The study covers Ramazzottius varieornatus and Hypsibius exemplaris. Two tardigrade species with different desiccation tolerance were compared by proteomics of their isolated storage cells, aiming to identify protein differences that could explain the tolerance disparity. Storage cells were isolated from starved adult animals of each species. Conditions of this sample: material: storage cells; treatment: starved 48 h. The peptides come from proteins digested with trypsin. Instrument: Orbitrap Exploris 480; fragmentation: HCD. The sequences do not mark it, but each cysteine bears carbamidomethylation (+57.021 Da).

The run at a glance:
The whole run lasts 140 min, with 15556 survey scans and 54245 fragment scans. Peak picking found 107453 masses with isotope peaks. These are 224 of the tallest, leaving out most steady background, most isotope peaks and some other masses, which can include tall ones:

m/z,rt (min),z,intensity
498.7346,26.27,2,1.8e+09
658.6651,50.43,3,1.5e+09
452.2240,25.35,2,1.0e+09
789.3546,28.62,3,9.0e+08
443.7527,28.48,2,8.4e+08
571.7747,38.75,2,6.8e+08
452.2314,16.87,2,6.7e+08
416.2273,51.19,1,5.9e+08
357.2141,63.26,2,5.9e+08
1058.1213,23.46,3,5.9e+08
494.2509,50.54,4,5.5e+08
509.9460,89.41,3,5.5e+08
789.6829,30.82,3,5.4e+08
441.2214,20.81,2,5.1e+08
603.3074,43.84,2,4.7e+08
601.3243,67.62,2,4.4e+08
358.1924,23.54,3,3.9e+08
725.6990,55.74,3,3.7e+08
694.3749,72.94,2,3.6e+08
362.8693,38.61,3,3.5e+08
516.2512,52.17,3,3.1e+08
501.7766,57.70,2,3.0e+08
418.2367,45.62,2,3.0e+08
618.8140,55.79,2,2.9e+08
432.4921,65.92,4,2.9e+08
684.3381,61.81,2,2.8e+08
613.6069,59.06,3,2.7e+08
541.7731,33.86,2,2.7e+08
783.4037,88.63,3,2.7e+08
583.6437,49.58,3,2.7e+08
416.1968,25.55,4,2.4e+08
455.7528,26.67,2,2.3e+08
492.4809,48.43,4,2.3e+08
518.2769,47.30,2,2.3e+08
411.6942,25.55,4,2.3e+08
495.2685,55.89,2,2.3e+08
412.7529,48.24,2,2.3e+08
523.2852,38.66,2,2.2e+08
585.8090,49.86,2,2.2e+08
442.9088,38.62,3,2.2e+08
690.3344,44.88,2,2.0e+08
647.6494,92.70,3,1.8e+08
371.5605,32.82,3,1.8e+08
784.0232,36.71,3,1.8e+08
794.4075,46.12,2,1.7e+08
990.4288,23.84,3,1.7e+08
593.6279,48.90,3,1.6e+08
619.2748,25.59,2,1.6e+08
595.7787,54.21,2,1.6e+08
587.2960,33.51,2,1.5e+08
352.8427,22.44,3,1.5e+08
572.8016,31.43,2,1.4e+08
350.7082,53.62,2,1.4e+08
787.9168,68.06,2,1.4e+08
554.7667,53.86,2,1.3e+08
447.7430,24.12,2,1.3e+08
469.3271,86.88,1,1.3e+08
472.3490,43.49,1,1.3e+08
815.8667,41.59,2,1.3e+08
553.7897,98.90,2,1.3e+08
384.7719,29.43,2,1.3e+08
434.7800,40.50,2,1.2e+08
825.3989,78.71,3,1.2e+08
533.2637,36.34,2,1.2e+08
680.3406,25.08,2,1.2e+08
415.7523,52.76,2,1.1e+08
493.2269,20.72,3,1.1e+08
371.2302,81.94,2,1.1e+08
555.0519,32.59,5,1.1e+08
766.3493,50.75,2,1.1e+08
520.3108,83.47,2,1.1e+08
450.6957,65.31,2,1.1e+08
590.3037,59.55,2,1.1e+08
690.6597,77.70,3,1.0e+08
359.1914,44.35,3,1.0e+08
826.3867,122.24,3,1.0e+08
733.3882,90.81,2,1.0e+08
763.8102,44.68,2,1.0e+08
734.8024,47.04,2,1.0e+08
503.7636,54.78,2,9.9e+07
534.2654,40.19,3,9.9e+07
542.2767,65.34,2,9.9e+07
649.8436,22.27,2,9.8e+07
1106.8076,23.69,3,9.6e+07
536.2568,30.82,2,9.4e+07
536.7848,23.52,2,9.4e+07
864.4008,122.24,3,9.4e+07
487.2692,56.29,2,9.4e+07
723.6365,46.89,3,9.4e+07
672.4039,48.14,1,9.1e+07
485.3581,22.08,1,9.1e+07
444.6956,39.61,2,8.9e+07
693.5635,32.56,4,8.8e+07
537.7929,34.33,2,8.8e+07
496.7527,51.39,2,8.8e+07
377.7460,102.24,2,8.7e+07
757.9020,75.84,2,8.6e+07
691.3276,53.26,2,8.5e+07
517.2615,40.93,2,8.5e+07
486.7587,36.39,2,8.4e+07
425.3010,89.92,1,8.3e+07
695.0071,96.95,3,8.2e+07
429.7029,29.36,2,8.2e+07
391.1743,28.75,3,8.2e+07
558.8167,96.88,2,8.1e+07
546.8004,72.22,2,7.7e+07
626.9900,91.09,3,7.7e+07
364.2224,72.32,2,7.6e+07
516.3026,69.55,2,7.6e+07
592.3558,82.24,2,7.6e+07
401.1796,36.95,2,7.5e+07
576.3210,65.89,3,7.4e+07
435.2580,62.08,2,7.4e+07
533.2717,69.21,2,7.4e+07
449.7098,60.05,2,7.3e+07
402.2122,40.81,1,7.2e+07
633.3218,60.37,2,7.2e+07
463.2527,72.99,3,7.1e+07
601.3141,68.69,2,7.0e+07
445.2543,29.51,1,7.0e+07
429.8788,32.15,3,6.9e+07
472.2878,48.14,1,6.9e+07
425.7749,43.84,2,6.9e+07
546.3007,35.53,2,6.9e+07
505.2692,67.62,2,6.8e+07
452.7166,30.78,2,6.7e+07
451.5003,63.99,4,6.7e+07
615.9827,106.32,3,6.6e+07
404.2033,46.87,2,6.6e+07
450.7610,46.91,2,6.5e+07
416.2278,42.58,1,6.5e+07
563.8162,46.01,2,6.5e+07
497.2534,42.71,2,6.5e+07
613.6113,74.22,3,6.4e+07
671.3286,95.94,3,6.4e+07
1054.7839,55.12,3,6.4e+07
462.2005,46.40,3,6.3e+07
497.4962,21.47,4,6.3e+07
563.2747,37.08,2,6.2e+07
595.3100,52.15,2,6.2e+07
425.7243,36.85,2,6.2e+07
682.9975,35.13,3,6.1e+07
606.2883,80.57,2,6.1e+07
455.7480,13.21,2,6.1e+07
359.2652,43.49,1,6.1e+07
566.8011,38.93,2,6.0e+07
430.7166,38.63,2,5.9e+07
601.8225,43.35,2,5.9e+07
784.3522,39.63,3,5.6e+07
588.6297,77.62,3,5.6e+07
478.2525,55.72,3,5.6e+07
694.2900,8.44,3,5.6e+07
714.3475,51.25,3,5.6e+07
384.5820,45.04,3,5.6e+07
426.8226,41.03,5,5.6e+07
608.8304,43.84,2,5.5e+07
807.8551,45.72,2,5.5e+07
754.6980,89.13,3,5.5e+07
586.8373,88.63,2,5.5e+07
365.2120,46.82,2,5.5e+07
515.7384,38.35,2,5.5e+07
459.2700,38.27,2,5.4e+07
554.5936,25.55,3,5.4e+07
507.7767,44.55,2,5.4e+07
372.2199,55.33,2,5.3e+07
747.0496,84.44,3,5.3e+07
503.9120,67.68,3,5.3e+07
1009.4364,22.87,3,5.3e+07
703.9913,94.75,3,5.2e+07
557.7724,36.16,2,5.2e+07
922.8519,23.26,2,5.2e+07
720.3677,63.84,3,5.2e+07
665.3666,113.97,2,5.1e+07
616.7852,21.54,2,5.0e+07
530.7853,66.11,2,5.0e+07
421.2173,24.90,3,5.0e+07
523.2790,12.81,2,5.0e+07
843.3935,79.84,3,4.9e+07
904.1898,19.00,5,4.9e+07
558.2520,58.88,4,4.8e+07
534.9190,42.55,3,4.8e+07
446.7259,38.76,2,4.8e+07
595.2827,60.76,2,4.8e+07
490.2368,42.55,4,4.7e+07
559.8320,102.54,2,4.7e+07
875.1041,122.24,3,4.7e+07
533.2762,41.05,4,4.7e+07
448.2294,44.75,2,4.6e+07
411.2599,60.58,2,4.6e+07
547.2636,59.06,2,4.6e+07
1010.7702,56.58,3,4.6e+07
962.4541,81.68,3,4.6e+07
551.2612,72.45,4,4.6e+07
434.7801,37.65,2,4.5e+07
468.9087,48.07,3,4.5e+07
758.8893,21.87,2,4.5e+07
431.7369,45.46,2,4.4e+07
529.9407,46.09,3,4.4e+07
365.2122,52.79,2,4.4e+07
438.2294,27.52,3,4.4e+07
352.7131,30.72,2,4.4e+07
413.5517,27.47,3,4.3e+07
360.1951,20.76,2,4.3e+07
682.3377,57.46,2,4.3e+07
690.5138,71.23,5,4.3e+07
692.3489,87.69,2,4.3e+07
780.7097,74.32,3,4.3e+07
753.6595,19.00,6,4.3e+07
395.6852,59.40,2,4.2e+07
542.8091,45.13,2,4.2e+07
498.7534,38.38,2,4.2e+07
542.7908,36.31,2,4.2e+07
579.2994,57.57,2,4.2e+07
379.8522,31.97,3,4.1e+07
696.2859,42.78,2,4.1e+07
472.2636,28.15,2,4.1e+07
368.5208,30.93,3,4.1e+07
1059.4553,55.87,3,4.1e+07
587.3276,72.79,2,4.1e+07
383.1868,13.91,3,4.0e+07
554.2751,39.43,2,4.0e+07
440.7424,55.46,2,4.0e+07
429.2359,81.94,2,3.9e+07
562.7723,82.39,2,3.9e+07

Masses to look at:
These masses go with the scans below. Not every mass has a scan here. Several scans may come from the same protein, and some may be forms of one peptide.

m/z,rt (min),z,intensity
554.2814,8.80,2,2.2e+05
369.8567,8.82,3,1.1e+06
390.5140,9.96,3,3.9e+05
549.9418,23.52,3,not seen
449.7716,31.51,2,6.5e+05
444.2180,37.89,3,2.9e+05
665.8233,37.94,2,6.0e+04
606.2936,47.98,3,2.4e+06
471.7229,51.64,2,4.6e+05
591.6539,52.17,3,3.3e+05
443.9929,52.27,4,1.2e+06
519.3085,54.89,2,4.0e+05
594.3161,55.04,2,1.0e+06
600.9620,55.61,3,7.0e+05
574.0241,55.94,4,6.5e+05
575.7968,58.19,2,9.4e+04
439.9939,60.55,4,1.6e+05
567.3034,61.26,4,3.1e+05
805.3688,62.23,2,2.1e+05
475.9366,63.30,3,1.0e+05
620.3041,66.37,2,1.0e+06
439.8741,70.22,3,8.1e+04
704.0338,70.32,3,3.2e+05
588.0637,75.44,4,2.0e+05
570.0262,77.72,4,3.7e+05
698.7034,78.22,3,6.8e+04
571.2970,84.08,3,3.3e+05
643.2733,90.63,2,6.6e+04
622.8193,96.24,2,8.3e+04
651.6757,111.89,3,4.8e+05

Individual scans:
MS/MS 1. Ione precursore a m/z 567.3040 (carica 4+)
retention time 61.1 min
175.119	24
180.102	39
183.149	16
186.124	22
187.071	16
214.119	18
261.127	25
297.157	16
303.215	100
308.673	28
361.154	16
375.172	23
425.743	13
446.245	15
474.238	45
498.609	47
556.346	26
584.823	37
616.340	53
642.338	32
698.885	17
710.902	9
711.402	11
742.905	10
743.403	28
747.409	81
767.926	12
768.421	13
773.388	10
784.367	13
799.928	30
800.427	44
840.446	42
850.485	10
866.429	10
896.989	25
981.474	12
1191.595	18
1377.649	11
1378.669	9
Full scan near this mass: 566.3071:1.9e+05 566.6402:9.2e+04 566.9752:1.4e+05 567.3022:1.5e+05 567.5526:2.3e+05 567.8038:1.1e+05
Sequence: IM[+15.9949]NVIGEPIDERGPIPTDKR (very strong)
What each peak is: y(1) at 175.12, internal NV-CO at 186.12, internal GE at 187.07, internal NV at 214.12, b(2) at 261.13, y(2) at 303.22, y(5)^2+ at 308.67, internal M[+15.9949]NV at 361.15, b(3) at 375.17, a(4) at 446.25, b(4) at 474.24, y(13)^3+ at 498.61, y(10)^2+ at 584.82, y(5) at 616.34, y(11)^2+ at 642.34, y(12)^2+ at 698.89, y(6)-H2O at 711.40, y(13)^2+ at 747.41, b(7) at 773.39, y(15)^2+ at 840.45, y(16)^2+ at 896.99

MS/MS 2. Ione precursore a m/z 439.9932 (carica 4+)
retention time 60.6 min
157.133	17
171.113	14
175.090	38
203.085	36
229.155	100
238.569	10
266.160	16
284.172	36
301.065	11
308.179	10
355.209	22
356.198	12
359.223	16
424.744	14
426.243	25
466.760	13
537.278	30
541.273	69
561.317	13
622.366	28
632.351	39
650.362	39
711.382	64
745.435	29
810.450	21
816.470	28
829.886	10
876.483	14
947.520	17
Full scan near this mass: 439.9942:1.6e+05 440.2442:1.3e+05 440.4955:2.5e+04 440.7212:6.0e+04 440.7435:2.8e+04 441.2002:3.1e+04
Sequence: MAIAVHGPVAVGIDAAHK (strong)
What each peak is: internal AV at 171.11, a(2) at 175.09, b(2) at 203.09, y(2)-H2O at 266.16, y(2) at 284.17, y(3) at 355.21, y(7)^2+ at 356.20, y(4) at 426.24, y(5) at 541.27, y(7) at 711.38, y(8) at 810.45, b(9) at 876.48, b(10) at 947.52

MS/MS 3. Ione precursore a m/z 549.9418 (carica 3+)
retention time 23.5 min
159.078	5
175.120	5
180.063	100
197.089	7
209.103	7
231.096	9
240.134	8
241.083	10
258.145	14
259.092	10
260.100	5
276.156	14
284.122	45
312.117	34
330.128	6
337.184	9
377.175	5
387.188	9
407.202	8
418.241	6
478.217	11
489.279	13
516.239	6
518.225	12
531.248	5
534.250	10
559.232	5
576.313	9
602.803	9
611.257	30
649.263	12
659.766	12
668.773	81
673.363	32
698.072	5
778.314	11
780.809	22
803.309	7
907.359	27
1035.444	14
Sequence: EEAIHAAHNPSAGSVR picked at isotope +2 (strong)
What each peak is: y(1) at 175.12, a(2) at 231.10, b(2)-H2O at 241.08, b(2) at 259.09, b(3)-H2O at 312.12, b(3) at 330.13, y(7)^2+ at 337.18, y(4) at 418.24, b(9)-H2O^2+ at 478.22, y(5) at 489.28, y(6) at 576.31, y(7) at 673.36

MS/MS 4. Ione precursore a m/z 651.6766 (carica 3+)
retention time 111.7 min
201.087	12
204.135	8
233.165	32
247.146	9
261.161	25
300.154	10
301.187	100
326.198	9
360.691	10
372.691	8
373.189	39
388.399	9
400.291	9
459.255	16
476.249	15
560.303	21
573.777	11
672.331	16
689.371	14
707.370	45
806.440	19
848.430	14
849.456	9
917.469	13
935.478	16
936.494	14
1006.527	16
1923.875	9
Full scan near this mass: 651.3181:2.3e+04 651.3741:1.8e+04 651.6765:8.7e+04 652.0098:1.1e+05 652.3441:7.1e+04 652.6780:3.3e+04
Sequence: FLSQPFQVAEVFTGTPGK (very strong)
What each peak is: internal AE at 201.09, y(2) at 204.14, a(2) at 233.17, internal VF at 247.15, b(2) at 261.16, internal VAE at 300.15, y(3) at 301.19, internal QPF at 373.19, y(5) at 459.26, b(4) at 476.25, y(6) at 560.30, internal PFQVAE at 672.33, y(7) at 707.37, y(8) at 806.44, b(7) at 848.43, y(9)-H2O at 917.47, y(9) at 935.48, y(10) at 1006.53

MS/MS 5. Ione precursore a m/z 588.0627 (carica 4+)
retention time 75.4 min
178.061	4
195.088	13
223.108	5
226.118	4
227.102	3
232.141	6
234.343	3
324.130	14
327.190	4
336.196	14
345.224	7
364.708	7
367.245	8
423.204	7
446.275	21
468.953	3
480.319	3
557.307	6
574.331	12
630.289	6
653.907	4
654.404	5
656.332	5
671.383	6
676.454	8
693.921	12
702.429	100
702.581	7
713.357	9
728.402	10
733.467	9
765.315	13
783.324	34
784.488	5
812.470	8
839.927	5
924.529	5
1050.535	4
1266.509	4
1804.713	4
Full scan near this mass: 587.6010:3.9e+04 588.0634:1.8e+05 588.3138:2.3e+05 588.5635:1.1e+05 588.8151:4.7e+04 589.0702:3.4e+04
Sequence: GHEVSDTGYPIRIPVGPQTLGR (very strong)
What each peak is: b(2) at 195.09, internal PQ at 226.12, y(2) at 232.14, b(3) at 324.13, y(6)-H2O^2+ at 327.19, y(6)^2+ at 336.20, y(3) at 345.22, y(7)^2+ at 364.71, internal PIR at 367.25, b(4) at 423.20, y(4) at 446.28, y(5)-NH3 at 557.31, y(5) at 574.33, y(12)^2+ at 653.91, y(12)^2+ iso1 at 654.40, y(6) at 671.38, internal PIRIPV at 676.45, y(13)-NH3^2+ at 693.92, y(13)^2+ at 702.43, b(13)^2+ at 713.36, y(7) at 728.40, b(8)-H2O at 765.32, b(8) at 783.32, y(15)^2+ at 812.47, b(16)^2+ at 839.93, y(9) at 924.53, b(20)-H2O^2+ at 1050.54

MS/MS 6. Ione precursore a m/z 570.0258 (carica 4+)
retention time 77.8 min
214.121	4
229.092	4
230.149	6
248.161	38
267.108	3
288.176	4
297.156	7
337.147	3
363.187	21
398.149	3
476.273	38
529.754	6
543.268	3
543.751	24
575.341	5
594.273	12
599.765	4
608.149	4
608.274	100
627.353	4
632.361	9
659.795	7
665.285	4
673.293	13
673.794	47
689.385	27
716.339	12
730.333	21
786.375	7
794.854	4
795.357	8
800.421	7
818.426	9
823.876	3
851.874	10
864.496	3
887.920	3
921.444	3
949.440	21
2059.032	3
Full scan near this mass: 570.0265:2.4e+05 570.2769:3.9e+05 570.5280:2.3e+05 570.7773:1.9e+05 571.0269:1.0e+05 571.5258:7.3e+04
Sequence: TREGNDLYHEMIEGGVIDTK (very strong)
What each peak is: internal GGV at 214.12, y(2)-H2O at 230.15, y(2) at 248.16, internal HE at 267.11, y(5)^2+ at 288.18, b(6)^2+ at 337.15, y(3) at 363.19, internal HEM at 398.15, y(4) at 476.27, b(9)^2+ at 543.75, y(5) at 575.34, b(10)-NH3^2+ at 599.77, b(10)^2+ at 608.27, y(6) at 632.36, b(11)-NH3^2+ at 665.29, b(6) at 673.29, b(11)^2+ at 673.79, y(7) at 689.39, b(12)^2+ at 730.33, b(7) at 786.38, b(13)^2+ at 794.85, b(13)^2+ iso1 at 795.36, y(8)-H2O at 800.42, y(8) at 818.43, b(15)^2+ at 851.87, a(8) at 921.44, b(8) at 949.44

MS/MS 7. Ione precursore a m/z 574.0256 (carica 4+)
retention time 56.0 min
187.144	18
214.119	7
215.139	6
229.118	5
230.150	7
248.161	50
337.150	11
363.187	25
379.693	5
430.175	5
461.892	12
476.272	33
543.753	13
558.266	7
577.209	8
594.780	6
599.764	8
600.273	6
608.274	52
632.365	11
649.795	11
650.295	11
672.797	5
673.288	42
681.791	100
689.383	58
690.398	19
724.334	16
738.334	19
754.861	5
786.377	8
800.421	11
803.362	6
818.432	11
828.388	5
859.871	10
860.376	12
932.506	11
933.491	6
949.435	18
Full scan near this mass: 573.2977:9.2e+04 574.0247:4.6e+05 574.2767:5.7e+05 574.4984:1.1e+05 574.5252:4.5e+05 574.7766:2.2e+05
Against scan 6, the neutral mass is about 16.00 Da heavier. Shared peaks include that scan's b(9)^2+, b(10)^2+, y(2), y(3), y(4), y(6), y(7) and y(8). Shifted by that mass, divided by the ion's charge: scan 6's b(11)^2+ to 681.79, b(12)^2+ to 738.33, b(15)^2+ to 859.87.
Sequence: TREGNDLYHEM[+15.9949]IEGGVIDTK (very strong)
What each peak is: internal GGV at 214.12, internal DL at 229.12, y(2)-H2O at 230.15, y(2) at 248.16, b(6)^2+ at 337.15, y(3) at 363.19, internal YHE at 430.18, y(4) at 476.27, b(9)^2+ at 543.75, b(5) at 558.27, internal YHEM[+15.9949] at 577.21, b(10)-NH3^2+ at 599.76, b(10)^2+ at 608.27, y(6) at 632.37, b(6) at 673.29, b(11)^2+ at 681.79, y(7) at 689.38, b(12)^2+ at 738.33, b(7) at 786.38, y(8)-H2O at 800.42, y(8) at 818.43, b(15)^2+ at 859.87, b(15)^2+ iso1 at 860.38, b(8) at 949.44

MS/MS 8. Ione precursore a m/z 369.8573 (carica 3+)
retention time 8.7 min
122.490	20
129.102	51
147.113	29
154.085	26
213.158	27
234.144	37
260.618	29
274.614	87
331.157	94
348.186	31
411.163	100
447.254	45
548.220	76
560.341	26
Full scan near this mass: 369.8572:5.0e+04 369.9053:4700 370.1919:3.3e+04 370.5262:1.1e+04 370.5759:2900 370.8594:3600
Sequence: HGSEHLVNSK (very strong)
What each peak is: y(1)-H2O at 129.10, y(1) at 147.11, internal LV at 213.16, y(2) at 234.14, b(5)^2+ at 274.61, b(6)^2+ at 331.16, y(3) at 348.19, b(4) at 411.16, y(4) at 447.25, b(5) at 548.22, y(5) at 560.34

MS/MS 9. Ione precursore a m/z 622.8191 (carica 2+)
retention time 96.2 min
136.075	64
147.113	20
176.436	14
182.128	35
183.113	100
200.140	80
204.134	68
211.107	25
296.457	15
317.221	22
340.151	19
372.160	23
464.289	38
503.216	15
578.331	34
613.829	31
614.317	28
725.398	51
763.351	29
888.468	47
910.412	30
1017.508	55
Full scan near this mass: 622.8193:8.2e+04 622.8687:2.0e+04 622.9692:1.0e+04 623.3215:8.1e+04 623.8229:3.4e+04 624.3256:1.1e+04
Sequence: QVEYFNFLGK (very strong)
What each peak is: immonium Y at 136.08, y(1) at 147.11, a(2) at 200.14, y(2) at 204.13, b(2)-NH3 at 211.11, y(3) at 317.22, b(3)-NH3 at 340.15, y(4) at 464.29, b(4)-NH3 at 503.22, y(5) at 578.33, precursor-NH3^2+ at 614.32, y(6) at 725.40, b(6)-H2O at 763.35, y(7) at 888.47, b(7)-H2O at 910.41, y(8) at 1017.51

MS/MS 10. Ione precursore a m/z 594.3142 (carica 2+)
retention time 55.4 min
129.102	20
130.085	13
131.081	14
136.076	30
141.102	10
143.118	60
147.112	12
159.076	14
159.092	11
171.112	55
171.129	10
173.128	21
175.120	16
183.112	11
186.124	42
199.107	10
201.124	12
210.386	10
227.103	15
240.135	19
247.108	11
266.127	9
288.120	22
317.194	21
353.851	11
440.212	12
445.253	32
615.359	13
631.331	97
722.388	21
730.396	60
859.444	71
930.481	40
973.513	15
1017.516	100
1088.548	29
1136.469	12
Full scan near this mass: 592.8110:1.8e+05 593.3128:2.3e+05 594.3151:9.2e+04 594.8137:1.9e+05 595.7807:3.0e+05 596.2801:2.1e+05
Sequence: VASAEVWQAAR (very strong)
What each peak is: internal AS-CO at 131.08, a(2) at 143.12, internal AS at 159.08, immonium W at 159.09, b(2) at 171.11, y(1) at 175.12, b(3)-H2O at 240.14, internal SAE at 288.12, y(3) at 317.19, b(5)-H2O at 440.21, y(4) at 445.25, y(5) at 631.33, y(6) at 730.40, y(7) at 859.44, y(8) at 930.48, y(9) at 1017.52, y(10) at 1088.55

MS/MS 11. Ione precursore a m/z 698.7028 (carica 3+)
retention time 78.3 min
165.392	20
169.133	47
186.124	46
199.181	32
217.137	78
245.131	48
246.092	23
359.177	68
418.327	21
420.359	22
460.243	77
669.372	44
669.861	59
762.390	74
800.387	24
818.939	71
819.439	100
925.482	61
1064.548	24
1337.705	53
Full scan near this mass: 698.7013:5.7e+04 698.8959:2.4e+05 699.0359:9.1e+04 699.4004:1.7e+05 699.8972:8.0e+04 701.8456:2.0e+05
Sequence: IMNVIGEPIDERGPIPTDK (strong)
What each peak is: a(2) at 217.14, b(2) at 245.13, internal MN at 246.09, b(3) at 359.18, y(4) at 460.24, y(14)^2+ at 762.39, y(15)^2+ at 818.94, y(15)^2+ iso1 at 819.44, y(17)^2+ at 925.48, b(10)-H2O at 1064.55, y(12) at 1337.71

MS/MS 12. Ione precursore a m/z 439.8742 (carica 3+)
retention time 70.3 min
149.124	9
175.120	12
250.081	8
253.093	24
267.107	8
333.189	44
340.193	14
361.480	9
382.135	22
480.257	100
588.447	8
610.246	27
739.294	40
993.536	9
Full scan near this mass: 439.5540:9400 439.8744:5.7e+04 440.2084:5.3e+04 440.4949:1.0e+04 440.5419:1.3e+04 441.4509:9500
Sequence: DHELDEVFSAR (very strong)
What each peak is: y(1) at 175.12, b(2) at 253.09, internal HE at 267.11, y(3) at 333.19, b(3) at 382.14, y(4) at 480.26, b(5) at 610.25, b(6) at 739.29

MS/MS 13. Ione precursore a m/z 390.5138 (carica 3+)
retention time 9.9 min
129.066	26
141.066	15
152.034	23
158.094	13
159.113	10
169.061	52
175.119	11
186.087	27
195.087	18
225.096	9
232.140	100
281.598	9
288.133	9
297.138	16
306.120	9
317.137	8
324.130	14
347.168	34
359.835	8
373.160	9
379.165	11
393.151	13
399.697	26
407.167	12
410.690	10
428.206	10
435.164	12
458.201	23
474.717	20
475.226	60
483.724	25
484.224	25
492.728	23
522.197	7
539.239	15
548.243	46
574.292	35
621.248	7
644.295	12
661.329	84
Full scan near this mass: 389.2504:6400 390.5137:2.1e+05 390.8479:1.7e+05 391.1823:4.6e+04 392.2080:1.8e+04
Sequence: GQEGHSVQDGR (very strong)
What each peak is: a(2) at 158.09, b(2)-NH3 at 169.06, y(1) at 175.12, b(2) at 186.09, internal GH at 195.09, internal HS at 225.10, y(2) at 232.14, internal EGH-H2O at 306.12, internal EGH at 324.13, y(3) at 347.17, y(7)^2+ at 399.70, y(8)^2+ at 428.21, y(4)-NH3 at 458.20, y(4) at 475.23, y(9)-H2O^2+ at 483.72, y(9)-H2O^2+ iso1 at 484.22, y(9)^2+ at 492.73, y(10)-NH3^2+ at 548.24, y(5) at 574.29, y(6)-NH3 at 644.30, y(6) at 661.33

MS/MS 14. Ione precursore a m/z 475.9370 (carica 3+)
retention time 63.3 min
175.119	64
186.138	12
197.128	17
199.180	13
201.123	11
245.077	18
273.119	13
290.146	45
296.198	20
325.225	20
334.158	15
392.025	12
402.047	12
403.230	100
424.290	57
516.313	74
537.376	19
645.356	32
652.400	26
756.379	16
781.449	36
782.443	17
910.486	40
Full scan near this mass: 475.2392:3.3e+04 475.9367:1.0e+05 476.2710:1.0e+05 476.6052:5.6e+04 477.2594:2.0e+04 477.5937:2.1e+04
Sequence: KPVVIDEELIDR (very strong)
What each peak is: y(1) at 175.12, internal PV at 197.13, internal DE at 245.08, y(2)-NH3 at 273.12, y(2) at 290.15, internal PVV at 296.20, b(3) at 325.23, y(3) at 403.23, b(4) at 424.29, y(4) at 516.31, b(5) at 537.38, y(5) at 645.36, b(6) at 652.40, y(6)-H2O at 756.38, b(7) at 781.45, b(8) at 910.49

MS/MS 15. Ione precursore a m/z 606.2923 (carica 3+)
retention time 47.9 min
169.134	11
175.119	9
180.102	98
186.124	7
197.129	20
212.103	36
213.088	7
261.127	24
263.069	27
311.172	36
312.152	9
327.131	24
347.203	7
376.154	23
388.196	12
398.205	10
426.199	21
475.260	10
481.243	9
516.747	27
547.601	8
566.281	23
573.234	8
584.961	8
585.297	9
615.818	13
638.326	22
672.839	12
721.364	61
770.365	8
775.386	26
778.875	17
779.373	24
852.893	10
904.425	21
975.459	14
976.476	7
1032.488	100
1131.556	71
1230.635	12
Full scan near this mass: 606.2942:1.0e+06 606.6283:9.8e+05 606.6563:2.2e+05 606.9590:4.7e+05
Sequence: IM[+15.9949]DPNVVGAEHYQTAR (very strong)
What each peak is: y(1) at 175.12, b(2)-CH4SO at 197.13, internal PN at 212.10, internal DP at 213.09, b(2) at 261.13, internal M[+15.9949]D at 263.07, internal PNV at 311.17, internal DPN at 327.13, y(3) at 347.20, b(3) at 376.15, y(6)^2+ at 388.20, internal DPNV at 426.20, y(4) at 475.26, y(13)^3+ at 481.24, y(9)^2+ at 516.75, y(10)^2+ at 566.28, precursor-CH4SO^3+ at 584.96, precursor-CH4SO^3+ iso1 at 585.30, y(11)^2+ at 615.82, y(5) at 638.33, y(12)^2+ at 672.84, y(13)^2+ at 721.36, y(14)-NH3^2+ at 770.37, y(6) at 775.39, y(14)^2+ at 778.88, y(14)^2+ iso1 at 779.37, y(7) at 904.43, y(8) at 975.46, y(9) at 1032.49, y(10) at 1131.56, y(11) at 1230.64

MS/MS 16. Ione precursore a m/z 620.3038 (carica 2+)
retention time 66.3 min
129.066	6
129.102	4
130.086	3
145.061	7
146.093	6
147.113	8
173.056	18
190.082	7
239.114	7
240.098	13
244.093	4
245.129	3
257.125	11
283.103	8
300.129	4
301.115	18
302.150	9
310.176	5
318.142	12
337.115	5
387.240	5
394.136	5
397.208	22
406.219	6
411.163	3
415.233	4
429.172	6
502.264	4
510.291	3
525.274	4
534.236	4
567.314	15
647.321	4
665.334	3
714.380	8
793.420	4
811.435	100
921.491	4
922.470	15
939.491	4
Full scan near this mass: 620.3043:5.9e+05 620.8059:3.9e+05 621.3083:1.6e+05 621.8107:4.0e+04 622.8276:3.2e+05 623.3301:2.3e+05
Sequence: GDQQPFGISYK (very strong)
What each peak is: y(1)-H2O at 129.10, y(1)-NH3 at 130.09, a(2) at 145.06, y(1) at 147.11, b(2) at 173.06, internal DQ at 244.09, internal PF at 245.13, internal QQ at 257.13, b(3)-H2O at 283.10, b(3) at 301.12, internal PFG at 302.15, y(2) at 310.18, y(3) at 397.21, y(7)^2+ at 406.22, b(4)-H2O at 411.16, internal PFGI at 415.23, b(4) at 429.17, internal PFGIS at 502.26, y(4) at 510.29, y(9)-H2O^2+ at 525.27, y(5) at 567.31, y(6) at 714.38, y(7)-H2O at 793.42, y(7) at 811.44, y(8)-H2O at 921.49, y(8)-NH3 at 922.47, y(8) at 939.49

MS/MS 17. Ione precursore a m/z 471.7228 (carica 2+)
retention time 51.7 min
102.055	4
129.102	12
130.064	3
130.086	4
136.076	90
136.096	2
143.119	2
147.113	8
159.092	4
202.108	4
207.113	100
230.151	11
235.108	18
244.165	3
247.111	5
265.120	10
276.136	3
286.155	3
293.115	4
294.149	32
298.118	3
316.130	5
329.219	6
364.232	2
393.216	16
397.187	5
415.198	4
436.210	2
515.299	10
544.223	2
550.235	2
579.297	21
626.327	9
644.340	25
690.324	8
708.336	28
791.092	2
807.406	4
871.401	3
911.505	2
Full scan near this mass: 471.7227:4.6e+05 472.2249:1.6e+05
Sequence: AYEWVM[+15.9949]K (very strong)
What each peak is: immonium E at 102.06, y(1)-H2O at 129.10, y(1)-NH3 at 130.09, immonium Y at 136.08, y(1) at 147.11, immonium W at 159.09, a(2) at 207.11, y(2)-CH4SO at 230.15, b(2) at 235.11, internal VM[+15.9949] at 247.11, internal YE-CO at 265.12, y(2)-H2O at 276.14, internal WV at 286.16, internal YE at 293.12, y(2) at 294.15, internal EW-H2O at 298.12, internal EW at 316.13, y(3)-CH4SO at 329.22, y(3) at 393.22, internal EWV-H2O at 397.19, internal EWV at 415.20, y(6)^2+ at 436.21, y(4)-CH4SO at 515.30, b(4) at 550.24, y(4) at 579.30, y(5)-CH4SO at 644.34, y(5)-H2O at 690.32, y(5) at 708.34, y(6)-CH4SO at 807.41, y(6) at 871.40

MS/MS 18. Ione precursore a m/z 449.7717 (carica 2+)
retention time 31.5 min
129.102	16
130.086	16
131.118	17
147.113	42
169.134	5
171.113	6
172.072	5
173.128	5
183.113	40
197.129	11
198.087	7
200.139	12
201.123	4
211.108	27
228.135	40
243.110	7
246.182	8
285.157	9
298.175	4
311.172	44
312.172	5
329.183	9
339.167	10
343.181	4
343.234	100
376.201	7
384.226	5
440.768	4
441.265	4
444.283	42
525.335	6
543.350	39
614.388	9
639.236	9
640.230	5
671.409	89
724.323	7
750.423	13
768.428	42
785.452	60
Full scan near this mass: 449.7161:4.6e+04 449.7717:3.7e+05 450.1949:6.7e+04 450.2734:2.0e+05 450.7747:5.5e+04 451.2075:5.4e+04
Sequence: LNGAVTPVK (very strong)
What each peak is: y(1)-H2O at 129.10, y(1)-NH3 at 130.09, y(1) at 147.11, internal PV-CO at 169.13, internal AV at 171.11, internal NG at 172.07, internal VT-CO at 173.13, internal VT-H2O at 183.11, internal PV at 197.13, a(2) at 200.14, internal VT at 201.12, b(2)-NH3 at 211.11, b(2) at 228.14, internal NGA at 243.11, y(2) at 246.18, b(3) at 285.16, internal VTP at 298.18, internal GAVT at 329.18, b(4)-NH3 at 339.17, y(3) at 343.23, y(8)-H2O^2+ at 384.23, precursor-H2O^2+ at 440.77, precursor-H2O^2+ iso1 at 441.27, y(4) at 444.28, y(5)-H2O at 525.34, y(5) at 543.35, y(6) at 614.39, y(7) at 671.41, y(8)-NH3 at 768.43, y(8) at 785.45

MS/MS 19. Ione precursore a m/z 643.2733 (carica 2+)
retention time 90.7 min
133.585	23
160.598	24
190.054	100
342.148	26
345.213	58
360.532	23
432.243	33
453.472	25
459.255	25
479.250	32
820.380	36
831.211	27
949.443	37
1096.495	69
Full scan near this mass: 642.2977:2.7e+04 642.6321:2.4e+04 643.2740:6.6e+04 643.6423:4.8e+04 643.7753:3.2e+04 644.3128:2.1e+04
Sequence: [+42.0106]-M[+15.9949]FEDSWSPTK (very strong)
What each peak is: b(1) at 190.05, y(3) at 345.21, y(4) at 432.24, y(7) at 820.38, y(8) at 949.44, y(9) at 1096.50

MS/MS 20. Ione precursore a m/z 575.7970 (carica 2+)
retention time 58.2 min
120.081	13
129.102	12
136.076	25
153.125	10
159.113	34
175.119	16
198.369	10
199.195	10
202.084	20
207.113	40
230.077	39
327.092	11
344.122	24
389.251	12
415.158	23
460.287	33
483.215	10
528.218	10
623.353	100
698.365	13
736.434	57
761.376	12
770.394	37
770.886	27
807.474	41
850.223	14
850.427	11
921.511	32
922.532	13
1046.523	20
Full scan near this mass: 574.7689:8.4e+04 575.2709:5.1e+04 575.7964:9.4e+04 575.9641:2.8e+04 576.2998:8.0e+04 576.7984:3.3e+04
Sequence: NDNAIYATIR (very strong)
What each peak is: immonium Y at 136.08, y(1) at 175.12, a(2) at 202.08, b(2) at 230.08, b(3)-NH3 at 327.09, b(3) at 344.12, y(3) at 389.25, b(4) at 415.16, y(4) at 460.29, y(5) at 623.35, y(6) at 736.43, y(7) at 807.47, y(8) at 921.51

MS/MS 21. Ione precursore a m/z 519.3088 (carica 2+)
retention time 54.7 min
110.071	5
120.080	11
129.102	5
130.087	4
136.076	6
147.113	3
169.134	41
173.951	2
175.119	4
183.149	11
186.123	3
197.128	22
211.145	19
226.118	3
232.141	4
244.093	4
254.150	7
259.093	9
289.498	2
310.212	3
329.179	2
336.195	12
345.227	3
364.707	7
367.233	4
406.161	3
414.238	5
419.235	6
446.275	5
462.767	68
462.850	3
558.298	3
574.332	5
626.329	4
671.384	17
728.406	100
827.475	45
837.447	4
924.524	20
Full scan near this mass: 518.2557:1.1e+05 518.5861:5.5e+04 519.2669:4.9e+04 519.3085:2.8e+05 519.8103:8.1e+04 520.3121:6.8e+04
Relative to scan 5, the neutral mass is about 1311.62 Da lighter. Shared peaks include scan 5's y(3), y(4), y(5), y(6), y(6)^2+, y(7), y(7)^2+ and y(9).
Sequence: IPVGPQTLGR (very strong)
What each peak is: internal PV-CO at 169.13, y(1) at 175.12, a(2) at 183.15, internal PV at 197.13, b(2) at 211.15, internal PQ at 226.12, y(2) at 232.14, internal PVG at 254.15, b(3) at 310.21, y(6)^2+ at 336.20, y(3) at 345.23, y(7)^2+ at 364.71, b(4) at 367.23, y(8)^2+ at 414.24, y(4) at 446.28, y(9)^2+ at 462.77, y(5) at 574.33, y(6) at 671.38, y(7) at 728.41, y(8) at 827.48, y(9) at 924.52

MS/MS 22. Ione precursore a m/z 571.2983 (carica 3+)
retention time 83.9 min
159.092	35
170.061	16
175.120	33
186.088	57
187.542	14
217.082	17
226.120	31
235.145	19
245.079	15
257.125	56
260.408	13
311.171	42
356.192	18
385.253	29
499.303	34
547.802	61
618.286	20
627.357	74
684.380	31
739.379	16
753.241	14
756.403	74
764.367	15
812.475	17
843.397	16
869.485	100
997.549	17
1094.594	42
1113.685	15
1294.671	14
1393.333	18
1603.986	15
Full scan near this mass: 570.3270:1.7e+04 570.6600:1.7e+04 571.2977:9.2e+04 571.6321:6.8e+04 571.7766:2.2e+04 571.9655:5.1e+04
Sequence: ANAVFDPQLEQNPLR (very strong)
What each peak is: y(1) at 175.12, b(2) at 186.09, internal PQ at 226.12, b(3) at 257.13, b(4) at 356.19, y(3) at 385.25, y(4) at 499.30, y(9)^2+ at 547.80, b(6) at 618.29, y(5) at 627.36, y(6)-NH3 at 739.38, y(6) at 756.40, b(8) at 843.40, y(7) at 869.49, y(8) at 997.55, y(9) at 1094.59

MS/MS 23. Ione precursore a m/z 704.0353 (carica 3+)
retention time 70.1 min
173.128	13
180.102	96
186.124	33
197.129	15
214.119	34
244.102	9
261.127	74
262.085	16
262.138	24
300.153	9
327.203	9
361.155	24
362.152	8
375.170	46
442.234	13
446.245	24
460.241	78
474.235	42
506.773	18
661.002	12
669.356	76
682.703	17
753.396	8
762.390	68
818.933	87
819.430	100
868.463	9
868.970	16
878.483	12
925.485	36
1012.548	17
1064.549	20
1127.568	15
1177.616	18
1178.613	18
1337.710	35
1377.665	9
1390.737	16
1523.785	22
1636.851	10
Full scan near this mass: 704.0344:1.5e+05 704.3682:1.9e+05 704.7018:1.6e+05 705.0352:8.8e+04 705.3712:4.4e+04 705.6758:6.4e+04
Relative to scan 11, this peptide measures about 16.00 Da heavier. The peaks in common include scan 11's y(4), y(12), y(14)^2+, y(15)^2+ and y(17)^2+. Moved by the same mass: that scan's b(2) to 261.13, b(3) to 375.17.
Sequence: IM[+15.9949]NVIGEPIDERGPIPTDK (very strong)
What each peak is: internal NV-CO at 186.12, b(2)-CH4SO at 197.13, internal NV at 214.12, b(2) at 261.13, internal M[+15.9949]N at 262.09, y(2) at 262.14, internal IGE at 300.15, internal NVI at 327.20, internal M[+15.9949]NV at 361.16, b(3) at 375.17, y(4)-H2O at 442.23, a(4) at 446.25, y(4) at 460.24, b(4) at 474.24, y(9)^2+ at 506.77, y(12)^2+ at 669.36, precursor-CH4SO^3+ at 682.70, y(14)^2+ at 762.39, y(15)^2+ at 818.93, y(15)^2+ iso1 at 819.43, y(16)^2+ at 868.46, y(16)^2+ iso1 at 868.97, y(17)^2+ at 925.49, y(9) at 1012.55, y(10) at 1127.57, y(12) at 1337.71, y(14) at 1523.79, y(15) at 1636.85

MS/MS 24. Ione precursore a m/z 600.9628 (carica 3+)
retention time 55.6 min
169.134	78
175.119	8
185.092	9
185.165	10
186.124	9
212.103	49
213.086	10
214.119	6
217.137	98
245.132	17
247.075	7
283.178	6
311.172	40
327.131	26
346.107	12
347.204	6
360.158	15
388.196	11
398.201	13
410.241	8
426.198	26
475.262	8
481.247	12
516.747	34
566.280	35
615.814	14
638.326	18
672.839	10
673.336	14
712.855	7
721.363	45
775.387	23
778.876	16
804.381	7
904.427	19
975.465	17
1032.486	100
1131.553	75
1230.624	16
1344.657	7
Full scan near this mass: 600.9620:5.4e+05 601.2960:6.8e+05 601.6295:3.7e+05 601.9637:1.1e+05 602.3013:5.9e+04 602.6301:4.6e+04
Against scan 15, the neutral mass is about 15.99 Da lighter. Shared peaks include scan 15's y(10), y(10)^2+, y(11), y(11)^2+, y(12)^2+, y(13)^2+, y(13)^3+ and y(14)^2+. Shifted by that mass: that scan's b(2) to 245.13, b(3) to 360.16.
Sequence: IMDPNVVGAEHYQTAR (very strong)
What each peak is: y(1) at 175.12, internal DP-CO at 185.09, internal NV-CO at 186.12, internal PN at 212.10, internal DP at 213.09, internal NV at 214.12, a(2) at 217.14, b(2) at 245.13, internal MD at 247.08, internal PNV at 311.17, internal DPN at 327.13, y(3) at 347.20, b(3) at 360.16, y(6)^2+ at 388.20, internal PNVV at 410.24, internal DPNV at 426.20, y(4) at 475.26, y(13)^3+ at 481.25, y(9)^2+ at 516.75, y(10)^2+ at 566.28, y(11)^2+ at 615.81, y(5) at 638.33, y(12)^2+ at 672.84, y(12)^2+ iso1 at 673.34, y(13)-NH3^2+ at 712.86, y(13)^2+ at 721.36, y(6) at 775.39, y(14)^2+ at 778.88, y(7) at 904.43, y(8) at 975.47, y(9) at 1032.49, y(10) at 1131.55, y(11) at 1230.62, y(12) at 1344.66

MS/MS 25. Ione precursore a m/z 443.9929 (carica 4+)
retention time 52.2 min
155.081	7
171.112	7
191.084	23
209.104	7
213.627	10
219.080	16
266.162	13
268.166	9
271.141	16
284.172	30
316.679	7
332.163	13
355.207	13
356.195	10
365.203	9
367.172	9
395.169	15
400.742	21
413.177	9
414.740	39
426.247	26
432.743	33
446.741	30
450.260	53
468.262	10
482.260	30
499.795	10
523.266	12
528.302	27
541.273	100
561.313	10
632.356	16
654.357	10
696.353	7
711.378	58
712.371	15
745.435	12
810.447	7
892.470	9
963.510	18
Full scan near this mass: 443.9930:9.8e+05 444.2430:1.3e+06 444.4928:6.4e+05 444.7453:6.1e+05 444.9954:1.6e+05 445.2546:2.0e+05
Against scan 2, the neutral mass is about 16.00 Da heavier. The peaks in common include scan 2's y(2), y(3), y(4), y(5), y(7), y(7)^2+ and y(8). Shifted by that mass: that scan's b(2) to 219.08, b(9) to 892.47, b(10) to 963.51.
Sequence: M[+15.9949]AIAVHGPVAVGIDAAHK (very strong)
What each peak is: b(2)-CH4SO at 155.08, internal AV at 171.11, a(2) at 191.08, internal AH at 209.10, y(4)^2+ at 213.63, b(2) at 219.08, y(2)-H2O at 266.16, b(3)-CH4SO at 268.17, y(5)^2+ at 271.14, y(2) at 284.17, b(3) at 332.16, y(3) at 355.21, y(7)^2+ at 356.20, internal DAAH at 395.17, y(4) at 426.25, b(9)^2+ at 446.74, b(10)^2+ at 482.26, y(5)-H2O at 523.27, y(5) at 541.27, b(7)-CH4SO at 632.36, y(6) at 654.36, b(7) at 696.35, y(7) at 711.38, y(8) at 810.45, b(9) at 892.47, b(10) at 963.51

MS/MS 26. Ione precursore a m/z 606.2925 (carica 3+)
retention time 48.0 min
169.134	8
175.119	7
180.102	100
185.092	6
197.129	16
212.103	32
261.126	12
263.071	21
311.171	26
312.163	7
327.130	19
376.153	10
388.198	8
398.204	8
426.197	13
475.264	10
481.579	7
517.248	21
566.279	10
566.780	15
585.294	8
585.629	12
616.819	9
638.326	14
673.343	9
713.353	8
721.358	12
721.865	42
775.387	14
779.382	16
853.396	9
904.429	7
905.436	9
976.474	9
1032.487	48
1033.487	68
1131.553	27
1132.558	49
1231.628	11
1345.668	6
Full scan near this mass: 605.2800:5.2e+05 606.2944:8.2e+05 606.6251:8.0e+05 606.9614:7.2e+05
The same precursor as scan 15 and at about the same time. Recurring here: scan 15's y(5), y(6), y(6)^2+, y(7), y(9), y(10), y(10)^2+ and y(13)^2+.
Sequence: IM[+15.9949]DPNVVGAEHYQTAR (very strong)
What each peak is: y(1) at 175.12, b(2)-CH4SO at 197.13, b(2) at 261.13, internal PNV at 311.17, internal DPN at 327.13, b(3) at 376.15, y(6)^2+ at 388.20, internal DPNV at 426.20, y(4) at 475.26, y(10)^2+ at 566.28, y(5) at 638.33, y(13)^2+ at 721.36, y(6) at 775.39, y(7) at 904.43, y(9) at 1032.49, y(10) at 1131.55

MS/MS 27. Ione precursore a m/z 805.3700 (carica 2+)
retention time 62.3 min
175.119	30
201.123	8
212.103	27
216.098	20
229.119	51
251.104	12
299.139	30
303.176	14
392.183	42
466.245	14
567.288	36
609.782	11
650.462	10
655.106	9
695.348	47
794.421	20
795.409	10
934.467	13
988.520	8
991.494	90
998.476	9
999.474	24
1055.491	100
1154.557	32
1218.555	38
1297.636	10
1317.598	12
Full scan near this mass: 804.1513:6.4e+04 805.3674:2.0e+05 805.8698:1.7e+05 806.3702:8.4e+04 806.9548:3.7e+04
Sequence: IDYYGGM[+15.9949]VQTYQR (very strong)
What each peak is: y(1) at 175.12, a(2) at 201.12, b(2) at 229.12, y(2) at 303.18, b(3) at 392.18, y(3) at 466.25, y(4) at 567.29, y(10)^2+ at 609.78, y(5) at 695.35, y(6) at 794.42, y(9)-CH4SO at 991.49, y(8) at 998.48, y(9) at 1055.49, y(10)-CH4SO at 1154.56, y(10) at 1218.56

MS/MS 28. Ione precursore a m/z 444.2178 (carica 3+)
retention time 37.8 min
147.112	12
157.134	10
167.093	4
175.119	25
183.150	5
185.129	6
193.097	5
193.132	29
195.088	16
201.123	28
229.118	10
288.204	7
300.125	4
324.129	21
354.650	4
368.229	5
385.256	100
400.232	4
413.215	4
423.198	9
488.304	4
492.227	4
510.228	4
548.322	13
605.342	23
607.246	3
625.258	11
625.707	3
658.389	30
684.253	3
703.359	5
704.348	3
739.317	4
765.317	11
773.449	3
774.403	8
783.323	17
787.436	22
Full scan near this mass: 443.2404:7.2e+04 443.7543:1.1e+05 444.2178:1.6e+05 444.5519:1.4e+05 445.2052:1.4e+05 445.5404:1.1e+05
Compared with scan 5, this peptide measures about 1018.59 Da lighter. The peaks in common include that scan's b(2), b(3), b(4) and b(8). Shifted by that mass, divided by the ion's charge: that scan's y(13)^2+ to 193.13 (y(3)^2+ here).
Sequence: GHEVSDTGYPIR (very strong)
What each peak is: a(2) at 167.09, y(1) at 175.12, y(3)^2+ at 193.13, b(2) at 195.09, internal EV-CO at 201.12, internal EV at 229.12, y(2) at 288.20, b(3) at 324.13, b(7)-H2O^2+ at 354.65, y(3)-NH3 at 368.23, y(3) at 385.26, b(4) at 423.20, b(5)-H2O at 492.23, b(5) at 510.23, y(4) at 548.32, y(5) at 605.34, b(6)-H2O at 607.25, b(6) at 625.26, b(8)-H2O at 765.32, b(8) at 783.32

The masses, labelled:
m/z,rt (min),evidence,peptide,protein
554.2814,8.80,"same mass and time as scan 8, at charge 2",HGSEHLVNSK,Carbonic anhydrase (A0A1D1V0M4)
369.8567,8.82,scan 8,HGSEHLVNSK,Carbonic anhydrase (A0A1D1V0M4)
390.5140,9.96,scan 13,GQEGHSVQDGR,ATP synthase subunit beta (A0A1D1UKE3)
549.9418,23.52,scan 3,EEAIHAAHNPSAGSVR picked at isotope +2,Carbonic anhydrase (A0A1D1V0M4)
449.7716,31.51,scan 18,LNGAVTPVK,Peptidase C1A papain C-terminal domain-containing protein (A0A1D1VBU7)
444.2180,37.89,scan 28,GHEVSDTGYPIR,ATP synthase subunit beta (A0A1D1UKE3)
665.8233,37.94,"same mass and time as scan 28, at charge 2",GHEVSDTGYPIR,ATP synthase subunit beta (A0A1D1UKE3)
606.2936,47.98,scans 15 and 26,IM[+15.9949]DPNVVGAEHYQTAR,ATP synthase subunit beta (A0A1D1UKE3)
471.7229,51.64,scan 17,AYEWVM[+15.9949]K,Peptidase C1A papain C-terminal domain-containing protein (A0A1D1VBU7)
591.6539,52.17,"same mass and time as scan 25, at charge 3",M[+15.9949]AIAVHGPVAVGIDAAHK,Peptidase C1A papain C-terminal domain-containing protein (A0A1D1VBU7)
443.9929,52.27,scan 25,M[+15.9949]AIAVHGPVAVGIDAAHK,Peptidase C1A papain C-terminal domain-containing protein (A0A1D1VBU7)
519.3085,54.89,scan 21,IPVGPQTLGR,ATP synthase subunit beta (A0A1D1UKE3)
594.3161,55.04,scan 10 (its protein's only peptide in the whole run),VASAEVWQAAR,TIP41-like protein (A0A1D1W676) (rests on one peptide)
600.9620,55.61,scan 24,IMDPNVVGAEHYQTAR,ATP synthase subunit beta (A0A1D1UKE3)
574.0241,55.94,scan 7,TREGNDLYHEM[+15.9949]IEGGVIDTK,ATP synthase subunit beta (A0A1D1UKE3)
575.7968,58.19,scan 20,NDNAIYATIR,Signal transducing adapter molecule 1 (A0A1D1VDI5)
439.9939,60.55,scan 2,MAIAVHGPVAVGIDAAHK,Peptidase C1A papain C-terminal domain-containing protein (A0A1D1VBU7)
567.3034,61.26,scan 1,IM[+15.9949]NVIGEPIDERGPIPTDKR,ATP synthase subunit beta (A0A1D1UKE3)
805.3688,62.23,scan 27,IDYYGGM[+15.9949]VQTYQR,Peptidase C1A papain C-terminal domain-containing protein (A0A1D1VBU7)
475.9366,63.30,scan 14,KPVVIDEELIDR,Signal transducing adapter molecule 1 (A0A1D1VDI5)
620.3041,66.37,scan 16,GDQQPFGISYK,Peptidase C1A papain C-terminal domain-containing protein (A0A1D1VBU7)
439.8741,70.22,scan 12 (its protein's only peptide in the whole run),DHELDEVFSAR,Uncharacterized protein (A0A1D1VR84) (rests on one peptide)
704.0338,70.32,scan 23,IM[+15.9949]NVIGEPIDERGPIPTDK,ATP synthase subunit beta (A0A1D1UKE3)
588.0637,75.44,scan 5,GHEVSDTGYPIRIPVGPQTLGR,ATP synthase subunit beta (A0A1D1UKE3)
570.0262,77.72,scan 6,TREGNDLYHEMIEGGVIDTK,ATP synthase subunit beta (A0A1D1UKE3)
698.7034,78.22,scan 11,IMNVIGEPIDERGPIPTDK,ATP synthase subunit beta (A0A1D1UKE3)
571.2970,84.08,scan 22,ANAVFDPQLEQNPLR,Carbonic anhydrase (A0A1D1V0M4)
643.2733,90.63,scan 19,[+42.0106]-M[+15.9949]FEDSWSPTK,Carbonic anhydrase (A0A1D1V0M4)
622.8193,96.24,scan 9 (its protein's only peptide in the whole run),QVEYFNFLGK,"Methionine--tRNA ligase, cytoplasmic (A0A1D1VKW3) (rests on one peptide)"
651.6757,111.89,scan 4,FLSQPFQVAEVFTGTPGK,ATP synthase subunit beta (A0A1D1UKE3)

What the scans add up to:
- Scans 1, 4, 5, 6, 7, 11, 13, 15, 21, 23, 24, 26 and 28: 9 peptides of ATP synthase subunit beta (RvY_01493-1, A0A1D1UKE3). These scans cover residues 71-81, 141-182, 259-278, 426-441 and 482-499 of its 548 residues.
- Scans 2, 16, 17, 18, 25 and 27: 5 peptides of Peptidase C1A papain C-terminal domain-containing protein (RvY_10160-1, A0A1D1VBU7). These scans cover residues 61-84, 336-344, 400-406 and 455-472 of its 549 residues.
- Scans 3, 8, 19 and 22: 4 peptides of Carbonic anhydrase (RvY_07018-1, A0A1D1V0M4). These scans cover residues 1-10, 69-84, 93-107 and 162-171 of its 347 residues.
- Scans 14 and 20: 2 peptides of Signal transducing adapter molecule 1 (RvY_09949-1, A0A1D1VDI5). These scans cover residues 233-242 and 333-344 of its 547 residues.